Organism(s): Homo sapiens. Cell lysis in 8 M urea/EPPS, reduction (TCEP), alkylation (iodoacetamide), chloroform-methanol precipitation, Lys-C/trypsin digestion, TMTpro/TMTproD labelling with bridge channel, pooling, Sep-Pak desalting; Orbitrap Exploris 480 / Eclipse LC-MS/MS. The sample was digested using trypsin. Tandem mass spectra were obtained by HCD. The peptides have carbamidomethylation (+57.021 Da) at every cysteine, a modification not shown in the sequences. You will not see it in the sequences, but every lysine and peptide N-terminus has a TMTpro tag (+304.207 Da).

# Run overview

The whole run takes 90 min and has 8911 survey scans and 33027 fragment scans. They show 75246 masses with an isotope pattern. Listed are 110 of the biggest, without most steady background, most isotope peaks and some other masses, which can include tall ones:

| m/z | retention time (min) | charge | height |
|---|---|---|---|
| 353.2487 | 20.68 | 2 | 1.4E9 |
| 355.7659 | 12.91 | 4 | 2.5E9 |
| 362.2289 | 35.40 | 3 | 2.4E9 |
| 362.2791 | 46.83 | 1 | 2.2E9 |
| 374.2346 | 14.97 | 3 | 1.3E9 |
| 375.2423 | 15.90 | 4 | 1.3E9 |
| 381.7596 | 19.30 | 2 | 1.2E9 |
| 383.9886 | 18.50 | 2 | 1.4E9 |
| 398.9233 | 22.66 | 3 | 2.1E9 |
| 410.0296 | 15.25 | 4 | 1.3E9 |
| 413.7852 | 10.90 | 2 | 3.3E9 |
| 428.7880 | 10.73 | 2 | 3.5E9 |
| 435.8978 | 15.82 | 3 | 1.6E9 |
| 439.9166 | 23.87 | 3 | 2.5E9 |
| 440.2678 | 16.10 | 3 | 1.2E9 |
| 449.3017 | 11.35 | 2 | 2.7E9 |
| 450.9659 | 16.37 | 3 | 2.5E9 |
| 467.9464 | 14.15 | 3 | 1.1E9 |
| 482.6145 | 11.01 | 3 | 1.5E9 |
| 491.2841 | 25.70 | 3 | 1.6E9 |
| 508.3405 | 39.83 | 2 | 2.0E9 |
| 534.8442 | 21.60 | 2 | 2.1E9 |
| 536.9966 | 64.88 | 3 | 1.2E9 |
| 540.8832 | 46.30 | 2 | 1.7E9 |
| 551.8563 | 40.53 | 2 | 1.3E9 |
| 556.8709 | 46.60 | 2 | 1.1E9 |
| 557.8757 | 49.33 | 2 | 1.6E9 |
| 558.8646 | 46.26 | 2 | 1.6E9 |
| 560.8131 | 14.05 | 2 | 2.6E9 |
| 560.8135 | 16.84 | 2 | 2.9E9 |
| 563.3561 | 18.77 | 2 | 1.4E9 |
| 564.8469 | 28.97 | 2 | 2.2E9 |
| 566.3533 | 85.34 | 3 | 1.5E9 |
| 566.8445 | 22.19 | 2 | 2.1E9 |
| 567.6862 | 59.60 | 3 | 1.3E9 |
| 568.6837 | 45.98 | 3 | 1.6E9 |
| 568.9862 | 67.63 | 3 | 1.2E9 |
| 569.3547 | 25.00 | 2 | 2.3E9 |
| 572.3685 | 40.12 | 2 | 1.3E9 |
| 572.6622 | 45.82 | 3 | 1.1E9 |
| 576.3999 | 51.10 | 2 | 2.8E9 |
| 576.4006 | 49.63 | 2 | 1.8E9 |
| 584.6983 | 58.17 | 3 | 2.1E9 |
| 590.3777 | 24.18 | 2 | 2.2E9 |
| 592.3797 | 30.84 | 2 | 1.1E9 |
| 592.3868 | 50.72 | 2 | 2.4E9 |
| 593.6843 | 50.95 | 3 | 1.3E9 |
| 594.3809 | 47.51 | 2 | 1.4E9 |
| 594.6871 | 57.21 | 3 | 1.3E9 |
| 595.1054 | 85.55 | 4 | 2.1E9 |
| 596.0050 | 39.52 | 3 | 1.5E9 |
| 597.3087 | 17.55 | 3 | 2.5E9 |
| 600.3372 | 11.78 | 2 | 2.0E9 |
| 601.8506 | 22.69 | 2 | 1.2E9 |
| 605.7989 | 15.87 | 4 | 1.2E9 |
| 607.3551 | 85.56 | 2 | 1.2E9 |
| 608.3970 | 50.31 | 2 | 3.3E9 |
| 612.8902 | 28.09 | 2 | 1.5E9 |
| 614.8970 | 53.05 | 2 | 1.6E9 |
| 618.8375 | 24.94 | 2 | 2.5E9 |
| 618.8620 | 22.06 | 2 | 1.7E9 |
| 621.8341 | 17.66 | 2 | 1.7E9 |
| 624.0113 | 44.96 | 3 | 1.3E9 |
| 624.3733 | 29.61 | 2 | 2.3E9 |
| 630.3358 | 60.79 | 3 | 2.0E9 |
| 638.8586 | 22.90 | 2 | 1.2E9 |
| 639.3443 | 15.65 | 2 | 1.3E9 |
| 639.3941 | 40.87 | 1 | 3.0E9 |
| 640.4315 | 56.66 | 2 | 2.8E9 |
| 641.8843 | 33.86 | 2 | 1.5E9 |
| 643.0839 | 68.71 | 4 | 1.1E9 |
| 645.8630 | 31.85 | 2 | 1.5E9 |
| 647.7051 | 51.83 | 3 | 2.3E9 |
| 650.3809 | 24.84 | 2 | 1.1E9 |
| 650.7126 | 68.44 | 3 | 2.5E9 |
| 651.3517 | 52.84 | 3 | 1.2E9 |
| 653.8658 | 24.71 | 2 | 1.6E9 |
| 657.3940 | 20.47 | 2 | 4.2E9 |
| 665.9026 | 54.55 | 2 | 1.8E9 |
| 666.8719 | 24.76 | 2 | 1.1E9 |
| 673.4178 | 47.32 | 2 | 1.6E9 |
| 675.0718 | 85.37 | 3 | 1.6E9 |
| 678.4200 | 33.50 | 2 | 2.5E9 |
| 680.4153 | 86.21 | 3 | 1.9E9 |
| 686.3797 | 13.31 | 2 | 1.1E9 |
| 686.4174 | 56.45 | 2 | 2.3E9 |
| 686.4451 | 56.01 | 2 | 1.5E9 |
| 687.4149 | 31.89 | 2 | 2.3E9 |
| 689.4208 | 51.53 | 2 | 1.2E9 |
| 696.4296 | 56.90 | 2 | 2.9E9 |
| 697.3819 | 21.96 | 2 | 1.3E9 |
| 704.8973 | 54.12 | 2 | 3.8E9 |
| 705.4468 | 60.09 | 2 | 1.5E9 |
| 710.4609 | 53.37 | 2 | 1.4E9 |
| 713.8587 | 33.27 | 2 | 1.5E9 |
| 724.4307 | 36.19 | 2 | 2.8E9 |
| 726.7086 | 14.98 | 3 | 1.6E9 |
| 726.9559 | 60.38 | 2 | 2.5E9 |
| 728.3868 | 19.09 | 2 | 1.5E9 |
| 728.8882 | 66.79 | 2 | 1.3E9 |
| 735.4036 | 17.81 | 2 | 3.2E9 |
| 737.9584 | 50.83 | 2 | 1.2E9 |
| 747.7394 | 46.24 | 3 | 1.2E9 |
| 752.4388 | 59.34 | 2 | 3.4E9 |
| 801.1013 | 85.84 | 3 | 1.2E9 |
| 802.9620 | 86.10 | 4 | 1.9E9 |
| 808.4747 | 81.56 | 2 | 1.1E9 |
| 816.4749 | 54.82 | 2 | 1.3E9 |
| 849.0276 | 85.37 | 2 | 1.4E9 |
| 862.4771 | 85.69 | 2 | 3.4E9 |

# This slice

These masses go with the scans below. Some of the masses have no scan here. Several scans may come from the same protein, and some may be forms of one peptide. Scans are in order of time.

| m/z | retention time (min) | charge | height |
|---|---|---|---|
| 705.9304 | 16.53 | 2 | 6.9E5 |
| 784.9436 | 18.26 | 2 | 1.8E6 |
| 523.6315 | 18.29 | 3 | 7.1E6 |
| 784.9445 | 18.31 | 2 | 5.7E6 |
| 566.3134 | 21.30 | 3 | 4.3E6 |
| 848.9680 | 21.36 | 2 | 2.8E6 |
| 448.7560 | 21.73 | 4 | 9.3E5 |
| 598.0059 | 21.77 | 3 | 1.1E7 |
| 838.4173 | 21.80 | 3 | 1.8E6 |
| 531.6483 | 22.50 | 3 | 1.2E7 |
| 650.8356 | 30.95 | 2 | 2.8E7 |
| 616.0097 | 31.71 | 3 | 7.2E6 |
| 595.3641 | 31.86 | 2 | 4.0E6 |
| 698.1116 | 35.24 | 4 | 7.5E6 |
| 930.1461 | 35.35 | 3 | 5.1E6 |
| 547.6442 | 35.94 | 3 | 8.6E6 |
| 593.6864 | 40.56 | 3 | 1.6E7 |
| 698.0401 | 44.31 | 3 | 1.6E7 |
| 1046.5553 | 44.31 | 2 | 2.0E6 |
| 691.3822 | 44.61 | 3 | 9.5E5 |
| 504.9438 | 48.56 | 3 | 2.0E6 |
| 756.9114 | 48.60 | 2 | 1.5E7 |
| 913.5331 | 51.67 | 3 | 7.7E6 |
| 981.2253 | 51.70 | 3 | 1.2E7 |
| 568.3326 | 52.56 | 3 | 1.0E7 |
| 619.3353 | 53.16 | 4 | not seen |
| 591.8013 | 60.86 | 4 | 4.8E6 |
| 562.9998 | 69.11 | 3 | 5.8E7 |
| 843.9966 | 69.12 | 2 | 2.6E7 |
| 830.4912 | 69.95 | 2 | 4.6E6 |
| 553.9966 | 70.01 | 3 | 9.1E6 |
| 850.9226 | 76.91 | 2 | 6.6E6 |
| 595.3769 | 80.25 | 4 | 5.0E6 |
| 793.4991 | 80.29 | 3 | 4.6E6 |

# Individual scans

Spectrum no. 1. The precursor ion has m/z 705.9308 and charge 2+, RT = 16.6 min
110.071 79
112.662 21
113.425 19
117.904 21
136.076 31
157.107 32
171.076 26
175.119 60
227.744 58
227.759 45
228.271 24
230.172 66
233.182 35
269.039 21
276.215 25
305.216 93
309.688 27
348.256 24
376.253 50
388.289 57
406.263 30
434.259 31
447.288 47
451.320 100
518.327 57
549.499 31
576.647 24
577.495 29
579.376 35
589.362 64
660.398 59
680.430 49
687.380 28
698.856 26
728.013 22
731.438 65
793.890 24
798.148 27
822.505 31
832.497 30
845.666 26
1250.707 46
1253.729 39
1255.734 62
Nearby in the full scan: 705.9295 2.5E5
Candidates:
* AAAAAATQK: high, 99%
Protein: Host cell factor 1 (HCFC1, P51610)
Marked peaks:
451.32 y(1)
305.22 tag ion
731.44 b(6)
589.36 b(4)
660.40 b(5)
518.33 b(3)
376.25 b(1)
680.43 y(3)
447.29 b(2)
579.38 y(2)
822.51 y(5)
832.50 b(7)
348.26 a(1)

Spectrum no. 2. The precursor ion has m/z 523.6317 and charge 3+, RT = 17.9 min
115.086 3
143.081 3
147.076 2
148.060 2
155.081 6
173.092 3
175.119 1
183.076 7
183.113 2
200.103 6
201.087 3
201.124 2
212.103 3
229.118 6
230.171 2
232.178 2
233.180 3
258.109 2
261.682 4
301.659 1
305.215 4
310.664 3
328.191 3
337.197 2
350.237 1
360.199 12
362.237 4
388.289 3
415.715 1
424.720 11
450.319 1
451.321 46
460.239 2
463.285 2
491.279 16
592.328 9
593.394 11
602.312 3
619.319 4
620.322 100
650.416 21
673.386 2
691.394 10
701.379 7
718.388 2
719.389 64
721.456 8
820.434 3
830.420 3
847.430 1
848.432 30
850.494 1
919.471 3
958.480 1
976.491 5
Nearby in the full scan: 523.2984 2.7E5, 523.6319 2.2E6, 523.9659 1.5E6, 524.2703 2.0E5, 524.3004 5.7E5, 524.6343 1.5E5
Candidates:
* GEEVEAGAAK: high, 99%
Protein: Inositol 1,4,5-trisphosphate-gated calcium channel ITPR3 (ITPR3, Q14573)
Marked peaks:
620.32 b(3)
719.39 b(4)
451.32 y(1)
848.43 b(5)
650.42 y(4)
491.28 b(2)
593.39 y(3)
691.39 a(4)
592.33 a(3)
721.46 y(5)
701.38 b(4)-H2O
183.08 int EA-H2O
200.10 int AGA
229.12 int EV
976.49 b(7)
305.22 tag ion
261.68 y(2)++
362.24 b(1)
820.43 a(5)
115.09 int AA-CO
830.42 b(5)-H2O
173.09 int EA-CO
919.47 b(6)
602.31 b(3)-H2O
201.09 int EA
143.08 int AA
258.11 int EAG
463.29 a(2)
201.12 int EV-CO
850.49 y(6)
958.48 b(7)-H2O

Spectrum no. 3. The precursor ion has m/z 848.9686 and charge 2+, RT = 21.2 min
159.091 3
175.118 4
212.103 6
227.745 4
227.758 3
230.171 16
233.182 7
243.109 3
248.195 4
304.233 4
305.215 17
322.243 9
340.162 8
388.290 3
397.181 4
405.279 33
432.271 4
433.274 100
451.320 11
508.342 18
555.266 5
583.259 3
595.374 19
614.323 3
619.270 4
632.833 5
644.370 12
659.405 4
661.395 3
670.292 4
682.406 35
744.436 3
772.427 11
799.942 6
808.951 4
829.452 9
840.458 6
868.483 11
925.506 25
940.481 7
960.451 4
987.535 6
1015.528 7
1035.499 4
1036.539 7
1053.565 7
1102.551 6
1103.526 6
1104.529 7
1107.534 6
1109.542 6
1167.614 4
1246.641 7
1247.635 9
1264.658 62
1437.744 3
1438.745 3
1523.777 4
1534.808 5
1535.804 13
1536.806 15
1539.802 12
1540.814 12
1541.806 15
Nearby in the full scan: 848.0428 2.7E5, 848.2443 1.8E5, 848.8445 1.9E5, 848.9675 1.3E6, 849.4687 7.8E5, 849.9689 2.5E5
Candidates:
* QPNQGWSSGK: high, 99%
Protein: Trinucleotide repeat-containing gene 6B protein (TNRC6B, Q9UPQ9)
Marked peaks:
433.27 b(1)
1264.66 y(9)
682.41 y(4)
405.28 a(1)
925.51 y(6)
595.37 y(3)
508.34 y(2)
305.22 tag ion
644.37 b(3)
868.48 y(5)
451.32 y(1)
772.43 b(4)
1247.64 y(9)-NH3
829.45 b(5)
340.16 int PNQ
1015.53 b(6)
1053.57 y(7)
1036.54 y(7)-NH3
1246.64 y(9)-H2O
840.46 parent-NH3++
212.10 int PN
987.54 a(6)
1102.55 b(7)
632.83 y(9)++
1167.61 y(8)
397.18 int PNQG
670.29 int PNQGWS
583.26 int PNQGW
159.09 imm W
744.44 a(4)
243.11 int NQ

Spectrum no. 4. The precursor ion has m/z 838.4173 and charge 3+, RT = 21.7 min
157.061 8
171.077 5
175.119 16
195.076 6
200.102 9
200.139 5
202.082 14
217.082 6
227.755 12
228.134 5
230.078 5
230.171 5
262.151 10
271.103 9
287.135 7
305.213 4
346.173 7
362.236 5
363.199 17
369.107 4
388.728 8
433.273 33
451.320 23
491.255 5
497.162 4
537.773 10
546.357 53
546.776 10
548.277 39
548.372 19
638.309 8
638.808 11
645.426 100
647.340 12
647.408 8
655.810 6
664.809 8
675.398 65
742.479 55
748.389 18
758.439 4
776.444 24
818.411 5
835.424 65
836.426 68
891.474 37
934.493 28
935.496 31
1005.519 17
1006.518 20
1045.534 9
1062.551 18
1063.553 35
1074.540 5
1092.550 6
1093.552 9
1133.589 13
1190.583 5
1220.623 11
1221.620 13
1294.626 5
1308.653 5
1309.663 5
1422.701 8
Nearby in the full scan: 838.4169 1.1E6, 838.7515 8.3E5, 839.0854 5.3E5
Candidates:
* GALETDNSNSSAQVSTVGQTSR: high, 99%
Protein: Trinucleotide repeat-containing gene 6B protein (TNRC6B, Q9UPQ9)
Marked peaks:
836.43 y(8) iso1
675.40 b(4)
835.42 y(8)
546.36 b(3)
548.28 y(5)
891.47 b(6)
433.27 b(2)
935.50 y(9) iso1
934.49 y(9)
776.44 b(5)
1006.52 b(7) iso1
748.39 y(7)
1062.55 y(10)
1005.52 b(7)
363.20 y(3)
175.12 y(1)
202.08 int NS
1221.62 y(12) iso1
1133.59 y(11)
647.34 y(6)
1220.62 y(12)
262.15 y(2)
200.10 int AQ
1045.53 y(10)-NH3
647.41 a(4)
287.14 int SAQ
346.17 y(3)-NH3
1092.55 b(8)
217.08 int TD
491.26 y(4)
1074.54 b(8)-H2O
200.14 int QV-CO
228.13 int QV
362.24 b(1)
230.08 int DN
758.44 b(5)-H2O
305.21 tag ion

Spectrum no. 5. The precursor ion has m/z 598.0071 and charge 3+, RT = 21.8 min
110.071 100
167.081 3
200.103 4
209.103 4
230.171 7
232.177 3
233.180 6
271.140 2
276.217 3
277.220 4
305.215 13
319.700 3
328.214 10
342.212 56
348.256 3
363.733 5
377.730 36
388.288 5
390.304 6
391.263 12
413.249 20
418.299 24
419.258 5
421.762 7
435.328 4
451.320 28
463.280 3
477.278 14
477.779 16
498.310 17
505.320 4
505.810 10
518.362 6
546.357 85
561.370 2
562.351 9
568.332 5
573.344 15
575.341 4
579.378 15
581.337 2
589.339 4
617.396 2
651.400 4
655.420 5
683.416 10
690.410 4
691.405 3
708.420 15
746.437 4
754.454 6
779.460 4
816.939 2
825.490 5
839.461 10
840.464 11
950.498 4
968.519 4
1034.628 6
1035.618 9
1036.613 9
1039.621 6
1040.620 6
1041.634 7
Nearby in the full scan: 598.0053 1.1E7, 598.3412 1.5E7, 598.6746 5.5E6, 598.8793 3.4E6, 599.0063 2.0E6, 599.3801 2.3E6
Candidates:
* LQHAAQMEQK: high, 99%
Protein: Inositol 1,4,5-trisphosphate-gated calcium channel ITPR3 (ITPR3, Q14573)
Marked peaks:
110.07 imm H
546.36 b(2)
342.21 b(3)++
377.73 b(4)++
451.32 y(1)
418.30 b(1)
413.25 b(5)++
477.78 b(6)++ iso1
579.38 y(2)
708.42 y(3)
477.28 b(6)++
305.22 tag ion
840.46 y(4) iso1
839.46 y(4)
683.42 b(3)
562.35 y(2)-NH3
754.45 b(4)
390.30 a(1)
518.36 a(2)
825.49 b(5)
655.42 a(3)
690.41 y(3)-H2O
209.10 int HA
200.10 int AQ
950.50 y(5)-NH3
561.37 y(2)-H2O
271.14 int AAQ

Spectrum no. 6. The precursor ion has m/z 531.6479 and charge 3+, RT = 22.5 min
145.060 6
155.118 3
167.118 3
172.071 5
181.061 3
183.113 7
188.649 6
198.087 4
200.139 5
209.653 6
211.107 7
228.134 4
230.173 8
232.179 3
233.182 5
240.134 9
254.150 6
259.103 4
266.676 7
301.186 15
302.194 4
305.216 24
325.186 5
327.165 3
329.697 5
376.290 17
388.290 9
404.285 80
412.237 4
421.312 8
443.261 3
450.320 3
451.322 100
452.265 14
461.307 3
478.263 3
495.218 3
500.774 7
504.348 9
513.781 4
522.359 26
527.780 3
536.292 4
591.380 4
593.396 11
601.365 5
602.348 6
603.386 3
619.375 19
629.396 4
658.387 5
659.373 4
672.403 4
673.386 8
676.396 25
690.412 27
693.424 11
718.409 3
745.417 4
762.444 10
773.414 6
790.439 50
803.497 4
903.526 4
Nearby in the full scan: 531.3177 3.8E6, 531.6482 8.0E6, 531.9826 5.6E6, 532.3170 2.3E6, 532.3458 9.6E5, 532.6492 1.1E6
Candidates:
* VQSGNIN(-17.03)AAK: fairly high, 90%
Protein: T-complex protein 1 subunit gamma (CCT3, P49368)
Marked peaks:
451.32 y(1)
404.29 b(1)
790.44 b(5)
690.41 y(4)
522.36 y(2)
676.40 b(4)
305.22 tag ion
619.38 b(3)
376.29 a(1)
593.40 y(3)
762.44 a(5)
504.35 a(2)
673.39 y(4)-NH3
211.11 int IN(-17.03)
183.11 int IN(-17.03)-CO
145.06 int SG
773.41 b(5)-NH3
602.35 b(3)-NH3
200.14 int NI-CO
601.37 b(3)-H2O
172.07 int GN
658.39 b(4)-H2O
903.53 b(6)
228.13 int NI
259.10 int SGN
659.37 b(4)-NH3
803.50 y(5)
672.40 y(4)-H2O
591.38 a(3)

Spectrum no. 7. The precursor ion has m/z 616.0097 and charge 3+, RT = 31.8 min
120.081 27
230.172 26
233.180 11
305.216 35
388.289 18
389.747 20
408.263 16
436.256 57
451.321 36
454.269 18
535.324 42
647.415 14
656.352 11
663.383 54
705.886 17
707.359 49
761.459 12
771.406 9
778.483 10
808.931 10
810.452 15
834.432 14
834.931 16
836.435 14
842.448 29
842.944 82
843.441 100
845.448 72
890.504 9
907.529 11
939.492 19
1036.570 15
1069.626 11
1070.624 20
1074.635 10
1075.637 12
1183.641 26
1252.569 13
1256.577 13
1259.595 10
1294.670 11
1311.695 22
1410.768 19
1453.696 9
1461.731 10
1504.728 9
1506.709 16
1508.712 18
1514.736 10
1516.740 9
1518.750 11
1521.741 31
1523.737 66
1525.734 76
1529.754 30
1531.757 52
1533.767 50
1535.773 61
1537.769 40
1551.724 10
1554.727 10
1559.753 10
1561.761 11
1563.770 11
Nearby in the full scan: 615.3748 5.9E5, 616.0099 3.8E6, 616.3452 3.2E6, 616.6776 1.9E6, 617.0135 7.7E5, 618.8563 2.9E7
Candidates:
* MVQFEENGRK: high, 99%
Protein: T-complex protein 1 subunit gamma (CCT3, P49368)
Marked peaks:
436.26 b(1)
663.38 b(3)
535.32 b(2)
451.32 y(1)
305.22 tag ion
120.08 imm F
1183.64 y(7)
1311.70 y(8)
389.75 y(4)++
939.49 b(5)
1410.77 y(9)
454.27 y(5)++
705.89 y(9)++
408.26 a(1)
1036.57 y(6)
810.45 b(4)
647.42 y(3)-NH3
761.46 y(4)-NH3
1294.67 y(8)-NH3
907.53 y(5)
656.35 y(8)++
778.48 y(4)
890.50 y(5)-NH3

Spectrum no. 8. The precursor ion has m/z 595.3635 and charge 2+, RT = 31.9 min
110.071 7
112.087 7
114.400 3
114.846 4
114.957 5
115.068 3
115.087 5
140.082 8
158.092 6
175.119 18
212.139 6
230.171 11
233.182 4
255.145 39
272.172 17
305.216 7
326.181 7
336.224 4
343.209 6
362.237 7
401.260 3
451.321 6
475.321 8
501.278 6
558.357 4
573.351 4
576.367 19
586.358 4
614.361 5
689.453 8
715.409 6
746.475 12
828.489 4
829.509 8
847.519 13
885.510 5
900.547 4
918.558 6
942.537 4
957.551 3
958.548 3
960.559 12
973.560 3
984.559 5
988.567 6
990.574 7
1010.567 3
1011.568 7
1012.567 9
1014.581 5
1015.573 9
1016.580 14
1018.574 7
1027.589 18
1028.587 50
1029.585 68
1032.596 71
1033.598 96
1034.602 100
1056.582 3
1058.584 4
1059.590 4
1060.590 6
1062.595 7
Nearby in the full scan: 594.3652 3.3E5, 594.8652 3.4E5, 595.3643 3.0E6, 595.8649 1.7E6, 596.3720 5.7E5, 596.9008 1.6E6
Candidates:
* GLTLGTAPR: high, 99%
Protein: Methionine-R-sulfoxide reductase B2, mitochondrial (MSRB2, Q9Y3D2)
Marked peaks:
255.15 y(2)-NH3
576.37 b(3)
175.12 y(1)
272.17 y(2)
847.52 b(6)
746.48 b(5)
475.32 b(2)
689.45 b(4)
829.51 b(6)-H2O
362.24 b(1)
326.18 y(3)-NH3
112.09 imm R-NH3
305.22 tag ion
158.09 y(1)-NH3
715.41 y(7)
343.21 y(3)
918.56 b(7)
501.28 y(5)
614.36 y(6)
900.55 b(7)-H2O
586.36 parent-H2O++
558.36 b(3)-H2O
828.49 y(8)

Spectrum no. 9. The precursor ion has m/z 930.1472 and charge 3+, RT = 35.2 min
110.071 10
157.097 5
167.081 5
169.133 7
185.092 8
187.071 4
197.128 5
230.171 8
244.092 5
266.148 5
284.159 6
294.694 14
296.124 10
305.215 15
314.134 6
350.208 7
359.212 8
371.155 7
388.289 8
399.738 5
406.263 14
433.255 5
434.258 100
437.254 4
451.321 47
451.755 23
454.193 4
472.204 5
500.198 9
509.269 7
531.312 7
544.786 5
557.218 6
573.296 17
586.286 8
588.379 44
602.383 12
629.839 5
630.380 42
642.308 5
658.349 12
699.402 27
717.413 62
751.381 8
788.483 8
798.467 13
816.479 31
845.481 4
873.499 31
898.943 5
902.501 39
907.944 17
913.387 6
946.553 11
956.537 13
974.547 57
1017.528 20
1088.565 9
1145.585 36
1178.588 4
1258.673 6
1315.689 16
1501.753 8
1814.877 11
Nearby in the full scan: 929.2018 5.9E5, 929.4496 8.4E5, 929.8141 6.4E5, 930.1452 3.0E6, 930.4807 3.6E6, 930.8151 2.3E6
Candidates:
* EPVSVGTPSEGEGLGADGQEHK: high, 99%
Protein: SURP and G-patch domain-containing protein 2 (SUGP2, Q8IX01)
Marked peaks:
434.26 b(1)
717.41 b(4)
974.55 b(7)
451.32 y(1)
588.38 y(2)
630.38 b(3)
902.50 y(5)
1145.59 y(8)
873.50 b(6)
816.48 b(5)
699.40 b(4)-H2O
451.76 y(5)++
1017.53 y(6)
907.94 y(15)++
573.30 y(8)++
1315.69 y(10)
305.22 tag ion
406.26 a(1)
294.69 y(2)++
956.54 b(7)-H2O
798.47 b(5)-H2O
658.35 y(10)++
602.38 a(3)
946.55 a(7)
1814.88 y(15)
110.07 imm H
296.12 int PSE-H2O
1088.57 y(7)
500.20 int PSEGE
1501.75 y(12)
359.21 y(3)++
788.48 a(5)
185.09 int PS
751.38 y(12)++
350.21 y(3)-H2O++
371.16 int PSEG
509.27 y(6)++
531.31 b(2)
169.13 int PV-CO
314.13 int PSE
284.16 int PVS
557.22 int PSEGEG
1258.67 y(9)
167.08 int PS-H2O
898.94 y(15)-H2O++
544.79 y(7)++
629.84 y(9)++
157.10 int VG
244.09 int GEG
197.13 int PV
266.15 int PVS-H2O
845.48 y(4)
187.07 int EG

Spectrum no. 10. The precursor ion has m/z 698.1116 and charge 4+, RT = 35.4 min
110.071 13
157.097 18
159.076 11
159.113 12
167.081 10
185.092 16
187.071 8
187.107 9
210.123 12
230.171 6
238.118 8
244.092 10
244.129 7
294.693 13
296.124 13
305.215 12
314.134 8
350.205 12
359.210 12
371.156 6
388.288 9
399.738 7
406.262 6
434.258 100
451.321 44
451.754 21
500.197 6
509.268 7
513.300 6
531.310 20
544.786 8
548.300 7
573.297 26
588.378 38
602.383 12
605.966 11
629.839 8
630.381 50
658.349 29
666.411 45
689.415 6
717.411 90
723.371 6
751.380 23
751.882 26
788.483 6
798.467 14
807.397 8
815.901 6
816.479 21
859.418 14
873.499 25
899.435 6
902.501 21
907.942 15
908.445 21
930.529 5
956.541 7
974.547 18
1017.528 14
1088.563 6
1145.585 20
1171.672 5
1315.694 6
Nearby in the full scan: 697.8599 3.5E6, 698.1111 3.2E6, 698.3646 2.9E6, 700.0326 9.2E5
Candidates:
* EPVSVGTPSEGEGLGADGQEHK picked at isotope +1: high, 99%
Protein: SURP and G-patch domain-containing protein 2 (SUGP2, Q8IX01)
Marked peaks:
434.26 b(1)
717.41 b(4)
630.38 b(3)
451.32 y(1)
588.38 y(2)
658.35 y(10)++
751.88 y(12)++ iso1
573.30 y(8)++
873.50 b(6)
751.38 y(12)++
908.45 y(15)++ iso1
451.75 y(5)++
816.48 b(5)
902.50 y(5)
531.31 b(2)
1145.59 y(8)
157.10 int VG
974.55 b(7)
185.09 int PS
907.94 y(15)++
859.42 y(14)++
1017.53 y(6)
798.47 b(5)-H2O
296.12 int PSE-H2O
294.69 y(2)++
110.07 imm H
350.21 y(3)-H2O++
602.38 a(3)
305.22 tag ion
159.11 int VS-CO
359.21 y(3)++
159.08 int GT
167.08 int PS-H2O
244.09 int GEG
187.11 int VS
314.13 int PSE
187.07 int EG
629.84 y(9)++
544.79 y(7)++
807.40 y(13)-NH3++
244.13 int SVG
956.54 b(7)-H2O
509.27 y(6)++
500.20 int PSEGE
788.48 a(5)
689.42 a(4)
815.90 y(13)++
1315.69 y(10)
406.26 a(1)
371.16 int PSEG
513.30 b(2)-H2O
1088.56 y(7)
899.44 y(15)-NH3++

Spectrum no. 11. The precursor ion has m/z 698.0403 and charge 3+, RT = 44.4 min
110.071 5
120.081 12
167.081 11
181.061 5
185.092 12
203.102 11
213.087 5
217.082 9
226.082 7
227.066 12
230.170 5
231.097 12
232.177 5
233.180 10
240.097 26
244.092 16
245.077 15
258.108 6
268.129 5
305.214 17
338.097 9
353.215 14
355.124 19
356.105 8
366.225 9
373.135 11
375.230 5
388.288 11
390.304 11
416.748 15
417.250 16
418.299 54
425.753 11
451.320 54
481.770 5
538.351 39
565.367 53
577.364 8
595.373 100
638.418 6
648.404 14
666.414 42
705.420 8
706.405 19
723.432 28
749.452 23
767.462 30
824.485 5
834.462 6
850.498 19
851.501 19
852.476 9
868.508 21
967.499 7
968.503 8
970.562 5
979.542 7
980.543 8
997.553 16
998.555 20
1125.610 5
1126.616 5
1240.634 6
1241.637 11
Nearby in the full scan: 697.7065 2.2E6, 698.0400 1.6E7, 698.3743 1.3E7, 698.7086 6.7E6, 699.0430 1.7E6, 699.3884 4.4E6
Candidates:
* LFTTTEQDEQGSK: high, 99%
Protein: Inositol 1,4,5-trisphosphate-gated calcium channel ITPR3 (ITPR3, Q14573)
Marked peaks:
595.37 y(3)
418.30 b(1)
451.32 y(1)
565.37 b(2)
666.41 b(3)
538.35 y(2)
767.46 b(4)
723.43 y(4)
240.10 int EQ-H2O
749.45 b(4)-H2O
868.51 b(5)
998.56 b(6) iso1
851.50 b(5)-H2O iso1
355.12 int EQD-H2O
706.41 y(4)-NH3
850.50 b(5)-H2O
305.21 tag ion
997.55 b(6)
244.09 int QD
245.08 int DE
353.22 y(4)-H2O++
648.40 b(3)-H2O
120.08 imm F
231.10 int TE
185.09 int TT-H2O
227.07 int DE-H2O
390.30 a(1)
373.14 int EQD
203.10 int TT
852.48 y(5)
217.08 int DE-CO
980.54 b(6)-H2O iso1
577.36 y(3)-H2O
968.50 y(6) iso1
705.42 y(4)-H2O
967.50 y(6)
979.54 b(6)-H2O
258.11 int EQ
1240.63 b(8)
834.46 y(5)-H2O
638.42 a(3)
1126.62 b(7) iso1
1125.61 b(7)
213.09 int TE-H2O

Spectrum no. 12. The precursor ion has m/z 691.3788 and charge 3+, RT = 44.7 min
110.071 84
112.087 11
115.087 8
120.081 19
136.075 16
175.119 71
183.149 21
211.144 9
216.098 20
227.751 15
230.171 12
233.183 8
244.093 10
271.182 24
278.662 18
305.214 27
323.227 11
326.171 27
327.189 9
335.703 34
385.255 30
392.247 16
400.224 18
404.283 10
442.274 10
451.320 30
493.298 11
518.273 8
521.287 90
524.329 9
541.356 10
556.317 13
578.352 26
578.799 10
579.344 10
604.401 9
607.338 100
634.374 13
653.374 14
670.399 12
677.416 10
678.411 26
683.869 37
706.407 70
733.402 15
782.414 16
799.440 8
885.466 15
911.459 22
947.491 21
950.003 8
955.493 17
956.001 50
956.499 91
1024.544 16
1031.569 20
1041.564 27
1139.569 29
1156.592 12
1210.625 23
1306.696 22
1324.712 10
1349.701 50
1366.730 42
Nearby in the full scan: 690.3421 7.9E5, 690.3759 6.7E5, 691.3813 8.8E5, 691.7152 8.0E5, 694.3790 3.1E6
Candidates:
* STNVPIDIEEERPIR: high, 99%
Protein: Inositol 1,4,5-trisphosphate-gated calcium channel ITPR3 (ITPR3, Q14573)
Marked peaks:
607.34 b(3)
521.29 y(8)++
175.12 y(1)
706.41 b(4)
1349.70 y(11)-NH3
1366.73 y(11)
683.87 y(11)++
335.70 y(5)++
385.26 y(3)
1139.57 y(9)-NH3
1041.56 y(8)
305.21 tag ion
326.17 int PID
678.41 a(4)
271.18 y(4)++
911.46 y(7)-NH3
183.15 int PI-CO
1031.57 b(7)
216.10 int TN
400.22 y(6)++
782.41 y(6)-NH3
1024.54 y(8)-NH3
392.25 b(1)
733.40 y(12)++
653.37 y(5)-NH3
1156.59 y(9)
670.40 y(5)
112.09 imm R-NH3
493.30 b(2)
578.80 y(9)++
541.36 y(4)
579.34 a(3)
327.19 y(5)-NH3++
524.33 y(4)-NH3
211.14 int PI
799.44 y(6)

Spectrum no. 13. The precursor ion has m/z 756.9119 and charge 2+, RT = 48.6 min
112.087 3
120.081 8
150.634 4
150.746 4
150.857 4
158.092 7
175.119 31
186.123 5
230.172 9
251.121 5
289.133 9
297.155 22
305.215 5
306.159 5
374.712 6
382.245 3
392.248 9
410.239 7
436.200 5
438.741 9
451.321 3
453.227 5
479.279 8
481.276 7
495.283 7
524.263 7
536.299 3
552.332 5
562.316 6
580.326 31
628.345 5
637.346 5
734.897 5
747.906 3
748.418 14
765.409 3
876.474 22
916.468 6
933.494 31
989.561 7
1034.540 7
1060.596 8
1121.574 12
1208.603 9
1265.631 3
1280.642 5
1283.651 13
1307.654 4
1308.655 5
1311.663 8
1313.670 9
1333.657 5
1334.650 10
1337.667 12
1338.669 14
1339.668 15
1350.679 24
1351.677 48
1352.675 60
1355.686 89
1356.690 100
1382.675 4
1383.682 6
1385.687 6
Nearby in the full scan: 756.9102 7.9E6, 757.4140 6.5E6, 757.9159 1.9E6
Candidates:
* SSTPAQLAFMR: high, 99%
Protein: Host cell factor 1 (HCFC1, P51610)
Marked peaks:
933.49 y(8)
580.33 b(3)
175.12 y(1)
876.47 b(6)
297.16 int PAQ
748.42 b(5)
1121.57 y(10)
392.25 b(1)
289.13 y(2)-NH3
1060.60 b(8)
120.08 imm F
479.28 b(2)
1034.54 y(9)
524.26 y(4)
481.28 int PAQLA
410.24 int PAQL
158.09 y(1)-NH3
989.56 b(7)
916.47 y(8)-NH3
562.32 b(3)-H2O
628.35 int PAQLAF
436.20 y(3)-NH3
305.22 tag ion
637.35 y(5)
306.16 y(2)
552.33 a(3)
453.23 y(3)
747.91 parent-H2O++
112.09 imm R-NH3
765.41 y(6)

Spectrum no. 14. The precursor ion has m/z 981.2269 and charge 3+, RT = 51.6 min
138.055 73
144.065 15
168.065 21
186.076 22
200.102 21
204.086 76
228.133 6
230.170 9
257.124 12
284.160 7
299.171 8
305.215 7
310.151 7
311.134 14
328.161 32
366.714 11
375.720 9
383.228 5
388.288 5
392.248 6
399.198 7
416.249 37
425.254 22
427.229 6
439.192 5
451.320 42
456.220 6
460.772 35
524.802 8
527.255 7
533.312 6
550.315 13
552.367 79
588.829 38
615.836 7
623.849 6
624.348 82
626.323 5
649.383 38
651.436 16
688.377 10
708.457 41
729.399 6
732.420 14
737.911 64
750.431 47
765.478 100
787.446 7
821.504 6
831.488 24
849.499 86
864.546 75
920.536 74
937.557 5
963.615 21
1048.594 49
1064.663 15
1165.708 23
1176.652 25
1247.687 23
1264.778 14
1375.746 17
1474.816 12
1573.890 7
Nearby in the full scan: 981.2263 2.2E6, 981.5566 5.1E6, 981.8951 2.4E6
Candidates: unassigned

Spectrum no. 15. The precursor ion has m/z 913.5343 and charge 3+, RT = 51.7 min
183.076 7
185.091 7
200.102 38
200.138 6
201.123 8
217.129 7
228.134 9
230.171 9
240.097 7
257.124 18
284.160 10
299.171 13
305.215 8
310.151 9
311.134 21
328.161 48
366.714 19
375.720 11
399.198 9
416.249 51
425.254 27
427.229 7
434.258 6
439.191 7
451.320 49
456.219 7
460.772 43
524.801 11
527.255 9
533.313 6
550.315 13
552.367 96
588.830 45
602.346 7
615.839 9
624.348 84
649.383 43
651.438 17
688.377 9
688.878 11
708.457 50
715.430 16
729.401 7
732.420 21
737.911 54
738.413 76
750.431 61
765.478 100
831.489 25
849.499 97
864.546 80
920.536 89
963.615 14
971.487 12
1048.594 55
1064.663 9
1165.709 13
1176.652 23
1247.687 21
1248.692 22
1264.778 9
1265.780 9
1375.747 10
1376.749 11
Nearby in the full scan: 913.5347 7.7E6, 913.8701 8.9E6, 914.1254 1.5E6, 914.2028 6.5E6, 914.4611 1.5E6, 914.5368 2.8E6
Candidates:
* SGTVTVAQQAQVVTTVVGGVTK: high, 99%
Protein: Host cell factor 1 (HCFC1, P51610)
Marked peaks:
765.48 y(5)
849.50 b(6)
552.37 y(2)
920.54 b(7)
864.55 y(6)
750.43 b(5)
1048.59 b(8)
708.46 y(4)
451.32 y(1)
328.16 int AQQ
649.38 b(4)
200.10 int AQ
831.49 b(6)-H2O
1176.65 b(9)
1248.69 b(10) iso1
732.42 b(5)-H2O
1247.69 b(10)
257.12 int QQ
651.44 y(3)
963.62 y(7)
550.32 b(3)
1165.71 y(9)
299.17 int VAQ
1376.75 b(11) iso1
1375.75 b(11)
1064.66 y(8)
399.20 int AQQA
228.13 int QV
1265.78 y(10) iso1
1264.78 y(10)
201.12 int TV
305.22 tag ion
427.23 int VAQQ
456.22 int QQAQ
200.14 int QV-CO

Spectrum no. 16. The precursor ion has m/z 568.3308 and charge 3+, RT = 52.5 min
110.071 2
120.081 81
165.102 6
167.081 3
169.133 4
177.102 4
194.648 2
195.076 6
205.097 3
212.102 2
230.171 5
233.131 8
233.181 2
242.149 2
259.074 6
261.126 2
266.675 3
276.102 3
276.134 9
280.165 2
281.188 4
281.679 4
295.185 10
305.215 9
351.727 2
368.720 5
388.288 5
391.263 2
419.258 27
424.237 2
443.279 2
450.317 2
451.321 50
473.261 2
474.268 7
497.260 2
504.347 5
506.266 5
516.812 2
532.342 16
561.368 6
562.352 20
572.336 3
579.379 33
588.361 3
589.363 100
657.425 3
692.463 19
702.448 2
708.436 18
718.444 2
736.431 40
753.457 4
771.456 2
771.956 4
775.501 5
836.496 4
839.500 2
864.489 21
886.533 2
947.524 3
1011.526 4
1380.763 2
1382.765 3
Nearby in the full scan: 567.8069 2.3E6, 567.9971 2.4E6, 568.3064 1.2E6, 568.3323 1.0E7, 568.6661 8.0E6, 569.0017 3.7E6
Candidates:
* NLGFQM(+15.99)LQK: high, 99%
Protein: SURP and G-patch domain-containing protein 2 (SUGP2, Q8IX01)
Marked peaks:
589.36 b(3)
120.08 imm F
451.32 y(1)
736.43 b(4)
579.38 y(2)
419.26 b(1)
864.49 b(5)
562.35 y(2)-NH3
692.46 y(3)
708.44 a(4)
532.34 b(2)
305.22 tag ion
276.13 int FQ
233.13 int M(+15.99)L-CO
561.37 a(3)
775.50 y(4)-CH4SO
504.35 a(2)
177.10 int GF-CO
836.50 a(5)
1011.53 b(6)
281.68 y(2)-NH3++
947.52 b(6)-CH4SO
276.10 int QM(+15.99)
572.34 b(3)-NH3
205.10 int GF
261.13 int M(+15.99)L
839.50 y(4)
391.26 a(1)
242.15 int LQ

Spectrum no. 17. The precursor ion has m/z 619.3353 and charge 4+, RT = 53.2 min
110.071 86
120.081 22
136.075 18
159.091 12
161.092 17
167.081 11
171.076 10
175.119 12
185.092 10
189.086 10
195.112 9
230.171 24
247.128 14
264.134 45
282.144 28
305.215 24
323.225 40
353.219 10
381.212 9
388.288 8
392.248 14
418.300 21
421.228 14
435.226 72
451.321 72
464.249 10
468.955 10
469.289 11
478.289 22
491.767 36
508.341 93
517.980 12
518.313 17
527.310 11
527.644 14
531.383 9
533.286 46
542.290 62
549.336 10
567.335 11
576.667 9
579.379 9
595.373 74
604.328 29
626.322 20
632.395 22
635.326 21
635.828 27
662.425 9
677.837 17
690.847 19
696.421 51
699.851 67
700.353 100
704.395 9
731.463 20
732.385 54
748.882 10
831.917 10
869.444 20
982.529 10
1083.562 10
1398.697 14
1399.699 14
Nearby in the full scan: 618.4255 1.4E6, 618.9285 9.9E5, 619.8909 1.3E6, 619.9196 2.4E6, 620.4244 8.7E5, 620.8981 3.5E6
Candidates:
* SPDGAHLTWEPPSVTSGK: high, 99%
Protein: Host cell factor 1 (HCFC1, P51610)
Marked peaks:
700.35 b(10)++ iso1
508.34 y(2)
110.07 imm H
595.37 y(3)
451.32 y(1)
435.23 b(6)++
699.85 b(10)++
542.29 b(8)++
732.39 b(5)
696.42 y(4)
533.29 b(8)-H2O++
264.13 int PPS-H2O
491.77 b(7)++
604.33 b(3)
282.14 int PPS
635.83 b(9)++ iso1
305.22 tag ion
635.33 b(9)++
869.44 b(6)
626.32 b(9)-H2O++
690.85 b(10)-H2O++
161.09 int TS-CO
1399.70 b(10) iso1
392.25 b(1)
1398.70 b(10)
159.09 imm W
167.08 int PS-H2O
982.53 b(7)
189.09 int TS
185.09 int PS
171.08 int TS-H2O
195.11 int PP
381.21 int PPSV
704.40 a(5)

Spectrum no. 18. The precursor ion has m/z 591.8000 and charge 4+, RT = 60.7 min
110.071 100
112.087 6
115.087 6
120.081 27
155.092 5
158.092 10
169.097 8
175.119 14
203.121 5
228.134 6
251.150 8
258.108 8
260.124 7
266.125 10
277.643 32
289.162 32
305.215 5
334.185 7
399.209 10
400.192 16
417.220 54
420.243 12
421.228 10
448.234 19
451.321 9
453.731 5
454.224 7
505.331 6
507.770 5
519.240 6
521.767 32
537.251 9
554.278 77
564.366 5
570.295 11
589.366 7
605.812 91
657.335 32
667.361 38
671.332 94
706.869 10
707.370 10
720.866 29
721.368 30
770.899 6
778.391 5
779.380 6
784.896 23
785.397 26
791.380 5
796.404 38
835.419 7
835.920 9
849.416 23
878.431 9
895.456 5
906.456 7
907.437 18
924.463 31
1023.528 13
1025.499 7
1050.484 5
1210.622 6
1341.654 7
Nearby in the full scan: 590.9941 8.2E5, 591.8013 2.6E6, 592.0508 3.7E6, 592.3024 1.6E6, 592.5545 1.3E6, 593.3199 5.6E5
Candidates:
* DGFRDFPAMVQELHQGGR: high, 99%
Protein: Lysosomal alpha-glucosidase (GAA, P10253)
Marked peaks:
110.07 imm H
671.33 b(9)++
605.81 b(8)++
554.28 y(5)
417.22 y(4)
796.40 y(7)
667.36 y(6)
521.77 b(6)++
289.16 y(3)
277.64 y(5)++
924.46 y(8)
721.37 b(10)++ iso1
720.87 b(10)++
120.08 imm F
785.40 b(11)++ iso1
784.90 b(11)++
849.42 b(12)++
448.23 b(5)++
907.44 y(8)-NH3
400.19 y(4)-NH3
175.12 y(1)
1023.53 y(9)
420.24 b(1)
570.30 b(7)++
399.21 y(4)-H2O
266.13 int HQ
158.09 y(1)-NH3
878.43 b(5)-NH3
537.25 y(5)-NH3
258.11 int QE
251.15 int LH
169.10 int PA
1025.50 b(6)-NH3
906.46 y(8)-H2O
334.19 y(6)++
1341.65 b(9)
454.22 y(8)-NH3++
228.13 int VQ
779.38 y(7)-NH3
1210.62 b(8)
112.09 imm R-NH3
778.39 y(7)-H2O
453.73 y(8)-H2O++
895.46 b(5)
305.22 tag ion

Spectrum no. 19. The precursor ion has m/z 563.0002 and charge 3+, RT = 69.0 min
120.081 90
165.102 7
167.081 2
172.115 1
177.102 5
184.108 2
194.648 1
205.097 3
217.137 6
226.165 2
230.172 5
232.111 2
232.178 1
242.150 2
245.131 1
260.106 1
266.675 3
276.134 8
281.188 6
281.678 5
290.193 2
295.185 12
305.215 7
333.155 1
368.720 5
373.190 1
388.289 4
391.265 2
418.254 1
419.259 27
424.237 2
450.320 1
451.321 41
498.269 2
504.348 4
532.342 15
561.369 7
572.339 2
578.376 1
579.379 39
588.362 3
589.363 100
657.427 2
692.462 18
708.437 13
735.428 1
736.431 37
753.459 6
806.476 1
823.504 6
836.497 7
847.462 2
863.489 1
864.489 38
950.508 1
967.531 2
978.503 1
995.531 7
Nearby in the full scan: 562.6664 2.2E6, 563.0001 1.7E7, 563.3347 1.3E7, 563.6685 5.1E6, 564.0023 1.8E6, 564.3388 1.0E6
Against scan 16, the neutral mass is about 15.99 Da lighter. The peaks in common include scan 16's b(1), b(2), b(3), b(4), b(5), y(1), y(2) and y(3). Moved by the same mass: that scan's b(6) to 995.53, y(4) to 823.50.
Candidates:
* NLGFQMLQK: high, 99%
Protein: SURP and G-patch domain-containing protein 2 (SUGP2, Q8IX01)
Marked peaks:
589.36 b(3)
120.08 imm F
451.32 y(1)
579.38 y(2)
864.49 b(5)
736.43 b(4)
419.26 b(1)
692.46 y(3)
532.34 b(2)
708.44 a(4)
276.13 int FQ
995.53 b(6)
305.22 tag ion
836.50 a(5)
561.37 a(3)
823.50 y(4)
217.14 int ML-CO
281.68 y(2)-NH3++
177.10 int GF-CO
504.35 a(2)
205.10 int GF
572.34 b(3)-NH3
290.19 y(2)++
242.15 int LQ
967.53 a(6)
391.27 a(1)
226.17 y(1)++
847.46 b(5)-NH3
232.11 int QM-CO
806.48 y(4)-NH3
333.16 int GFQ
260.11 int QM
245.13 int ML
373.19 int QML
978.50 b(6)-NH3

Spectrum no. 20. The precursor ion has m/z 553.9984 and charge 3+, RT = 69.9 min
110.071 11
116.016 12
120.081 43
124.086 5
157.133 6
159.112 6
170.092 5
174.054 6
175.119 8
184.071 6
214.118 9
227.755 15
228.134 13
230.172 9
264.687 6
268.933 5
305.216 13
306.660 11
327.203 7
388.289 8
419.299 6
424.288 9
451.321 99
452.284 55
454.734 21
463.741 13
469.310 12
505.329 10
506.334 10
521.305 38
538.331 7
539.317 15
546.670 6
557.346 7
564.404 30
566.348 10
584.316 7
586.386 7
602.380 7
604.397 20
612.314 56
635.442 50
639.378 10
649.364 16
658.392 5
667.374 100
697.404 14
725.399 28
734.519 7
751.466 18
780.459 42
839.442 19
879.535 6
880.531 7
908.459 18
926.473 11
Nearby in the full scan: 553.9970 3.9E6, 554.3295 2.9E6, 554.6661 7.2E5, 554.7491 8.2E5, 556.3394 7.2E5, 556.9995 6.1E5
Candidates:
* FCINSVALK: high, 99%
Protein: Methionine-R-sulfoxide reductase B2, mitochondrial (MSRB2, Q9Y3D2)
Marked peaks:
451.32 y(1)
612.31 b(2)
452.28 b(1)
635.44 y(3)
120.08 imm F
564.40 y(2)
725.40 b(3)
839.44 b(4)
908.46 b(5)-H2O
697.40 a(3)
305.22 tag ion
228.13 int IN
926.47 b(5)
424.29 a(1)
584.32 a(2)

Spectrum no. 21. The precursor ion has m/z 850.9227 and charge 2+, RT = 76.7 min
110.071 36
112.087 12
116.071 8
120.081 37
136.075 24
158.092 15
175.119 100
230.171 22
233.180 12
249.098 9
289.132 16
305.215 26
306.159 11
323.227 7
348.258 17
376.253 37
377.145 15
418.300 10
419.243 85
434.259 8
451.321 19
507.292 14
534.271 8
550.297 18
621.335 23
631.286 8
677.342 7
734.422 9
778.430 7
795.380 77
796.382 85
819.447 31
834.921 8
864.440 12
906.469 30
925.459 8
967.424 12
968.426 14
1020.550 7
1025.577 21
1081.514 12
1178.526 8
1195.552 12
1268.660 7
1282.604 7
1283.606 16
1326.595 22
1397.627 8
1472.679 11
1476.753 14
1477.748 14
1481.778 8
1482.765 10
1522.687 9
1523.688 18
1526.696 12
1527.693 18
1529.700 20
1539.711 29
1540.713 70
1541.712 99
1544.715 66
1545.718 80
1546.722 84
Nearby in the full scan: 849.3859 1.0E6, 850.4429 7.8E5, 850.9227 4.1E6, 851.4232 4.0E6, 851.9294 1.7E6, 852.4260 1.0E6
Candidates:
* AMNLGDFNDIMR: high, 99%
Protein: Trinucleotide repeat-containing gene 6B protein (TNRC6B, Q9UPQ9)
Marked peaks:
175.12 y(1)
419.24 y(3)
795.38 y(6)
376.25 b(1)
120.08 imm F
906.47 b(6)
305.22 tag ion
621.34 b(3)
348.26 a(1)
289.13 y(2)-NH3
158.09 y(1)-NH3
377.15 int DFN
507.29 b(2)
968.43 y(8) iso1
112.09 imm R-NH3
967.42 y(8)
306.16 y(2)
734.42 b(4)
534.27 y(4)
631.29 y(5)-NH3
1282.60 b(9)
Likely co-fragmented peptide: EQDFTLIFQTR [z=2] - b(3) 677.34, b(5) 925.46, y(8) 1025.58, y(10) 1268.66

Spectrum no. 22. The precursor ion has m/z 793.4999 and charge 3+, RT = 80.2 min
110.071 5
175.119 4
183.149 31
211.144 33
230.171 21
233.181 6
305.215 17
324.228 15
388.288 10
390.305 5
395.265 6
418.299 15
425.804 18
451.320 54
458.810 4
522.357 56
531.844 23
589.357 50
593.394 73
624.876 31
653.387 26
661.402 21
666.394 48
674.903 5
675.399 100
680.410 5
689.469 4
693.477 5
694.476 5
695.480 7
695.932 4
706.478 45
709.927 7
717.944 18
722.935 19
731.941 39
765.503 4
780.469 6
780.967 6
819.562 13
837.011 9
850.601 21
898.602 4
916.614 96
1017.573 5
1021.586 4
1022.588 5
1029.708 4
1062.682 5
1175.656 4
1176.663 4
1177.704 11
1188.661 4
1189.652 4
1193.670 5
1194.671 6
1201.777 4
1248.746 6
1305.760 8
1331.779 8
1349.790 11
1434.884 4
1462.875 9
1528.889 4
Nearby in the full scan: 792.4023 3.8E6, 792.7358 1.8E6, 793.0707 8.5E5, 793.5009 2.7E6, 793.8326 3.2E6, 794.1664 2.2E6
Candidates:
* LKPDDATIPLLAAK: high, 99%
Protein: Tetratricopeptide repeat protein 7B (TTC7B, Q86TV6)
Marked peaks:
675.40 b(7)++
916.61 y(6)
593.39 y(3)
522.36 y(2)
451.32 y(1)
589.36 b(5)++
666.39 b(7)-H2O++
706.48 y(4)
731.94 b(8)++
211.14 int IP
624.88 b(6)++
183.15 int IP-CO
531.84 b(4)++
850.60 b(2)
722.94 b(8)-H2O++
425.80 b(2)++
305.22 tag ion
418.30 b(1)
324.23 int IPL
819.56 y(5)
1349.79 b(7)
1177.70 b(5)
1462.88 b(8)
837.01 b(10)++
1331.78 b(7)-H2O
780.97 b(9)++ iso1
1248.75 b(6)
780.47 b(9)++
395.27 int PLLA
390.31 a(1)
1062.68 b(4)
1434.88 a(8)
1528.89 y(12)
1029.71 y(7)
458.81 y(6)++
1201.78 y(9)

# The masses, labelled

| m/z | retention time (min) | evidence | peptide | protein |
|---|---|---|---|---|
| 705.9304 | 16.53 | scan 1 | AAAAAATQK | HCFC1 |
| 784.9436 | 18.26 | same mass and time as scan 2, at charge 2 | GEEVEAGAAK | ITPR3 |
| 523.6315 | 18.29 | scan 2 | GEEVEAGAAK | ITPR3 |
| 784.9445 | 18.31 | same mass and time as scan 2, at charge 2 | GEEVEAGAAK | ITPR3 |
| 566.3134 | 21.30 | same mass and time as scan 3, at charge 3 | QPNQGWSSGK | TNRC6B |
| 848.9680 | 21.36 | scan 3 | QPNQGWSSGK | TNRC6B |
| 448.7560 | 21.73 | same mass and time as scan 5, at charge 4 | LQHAAQMEQK | ITPR3 |
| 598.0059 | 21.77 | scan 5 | LQHAAQMEQK | ITPR3 |
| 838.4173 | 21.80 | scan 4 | GALETDNSNSSAQVSTVGQTSR | TNRC6B |
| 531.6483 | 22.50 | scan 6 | VQSGNIN(-17.03)AAK | CCT3 |
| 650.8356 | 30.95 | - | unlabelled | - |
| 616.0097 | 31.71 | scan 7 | MVQFEENGRK | CCT3 |
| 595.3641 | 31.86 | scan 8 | GLTLGTAPR | MSRB2 |
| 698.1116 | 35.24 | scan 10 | EPVSVGTPSEGEGLGADGQEHK picked at isotope +1 | SUGP2 |
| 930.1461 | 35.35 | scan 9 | EPVSVGTPSEGEGLGADGQEHK | SUGP2 |
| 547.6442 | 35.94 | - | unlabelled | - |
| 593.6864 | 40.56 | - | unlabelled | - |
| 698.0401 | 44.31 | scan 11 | LFTTTEQDEQGSK | ITPR3 |
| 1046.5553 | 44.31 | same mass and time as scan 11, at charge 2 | LFTTTEQDEQGSK | ITPR3 |
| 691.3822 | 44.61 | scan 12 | STNVPIDIEEERPIR | ITPR3 |
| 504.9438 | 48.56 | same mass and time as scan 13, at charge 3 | SSTPAQLAFMR | HCFC1 |
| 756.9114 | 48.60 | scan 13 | SSTPAQLAFMR | HCFC1 |
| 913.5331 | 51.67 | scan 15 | SGTVTVAQQAQVVTTVVGGVTK | HCFC1 |
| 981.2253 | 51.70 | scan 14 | unlabelled | - |
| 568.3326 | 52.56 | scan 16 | NLGFQM(+15.99)LQK | SUGP2 |
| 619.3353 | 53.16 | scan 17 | SPDGAHLTWEPPSVTSGK | HCFC1 |
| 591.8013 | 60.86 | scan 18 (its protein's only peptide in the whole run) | DGFRDFPAMVQELHQGGR | GAA (rests on one peptide) |
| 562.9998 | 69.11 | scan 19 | NLGFQMLQK | SUGP2 |
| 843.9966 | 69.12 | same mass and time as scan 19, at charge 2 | NLGFQMLQK | SUGP2 |
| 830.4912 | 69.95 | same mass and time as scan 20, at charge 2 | FCINSVALK | MSRB2 |
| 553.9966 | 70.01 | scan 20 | FCINSVALK | MSRB2 |
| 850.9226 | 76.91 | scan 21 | AMNLGDFNDIMR | TNRC6B |
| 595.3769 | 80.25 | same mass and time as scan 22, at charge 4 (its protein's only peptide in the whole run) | LKPDDATIPLLAAK | TTC7B (rests on one peptide) |
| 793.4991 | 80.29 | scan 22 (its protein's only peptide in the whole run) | LKPDDATIPLLAAK | TTC7B (rests on one peptide) |

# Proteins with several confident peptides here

- Scans 1, 13, 15 and 17: 4 peptides of Host cell factor 1 (HCFC1, P51610). These scans cover residues 550-558, 638-659, 1902-1919 and 1940-1950 of its 2035 residues.
- Scans 2, 5, 11 and 12: 4 peptides of Inositol 1,4,5-trisphosphate-gated calcium channel ITPR3 (ITPR3, Q14573). These scans cover residues 93-102, 400-414, 1136-1145 and 2155-2167 of its 2671 residues.
- Scans 3, 4 and 21: 3 peptides of Trinucleotide repeat-containing gene 6B protein (TNRC6B, Q9UPQ9). These scans cover residues 323-344, 737-746 and 1101-1112 of its 1833 residues.
- Scans 6 and 7: 2 peptides of T-complex protein 1 subunit gamma (CCT3, P49368). These scans cover residues 22-31 and 182-191 of its 545 residues.
- Scans 8 and 20: 2 peptides of Methionine-R-sulfoxide reductase B2, mitochondrial (MSRB2, Q9Y3D2). These scans cover residues 10-18 and 168-176 of its 182 residues.
- Scans 9, 10, 16 and 19: 2 peptides of SURP and G-patch domain-containing protein 2 (SUGP2, Q8IX01). These scans cover residues 1013-1021 and 1039-1060 of its 1082 residues.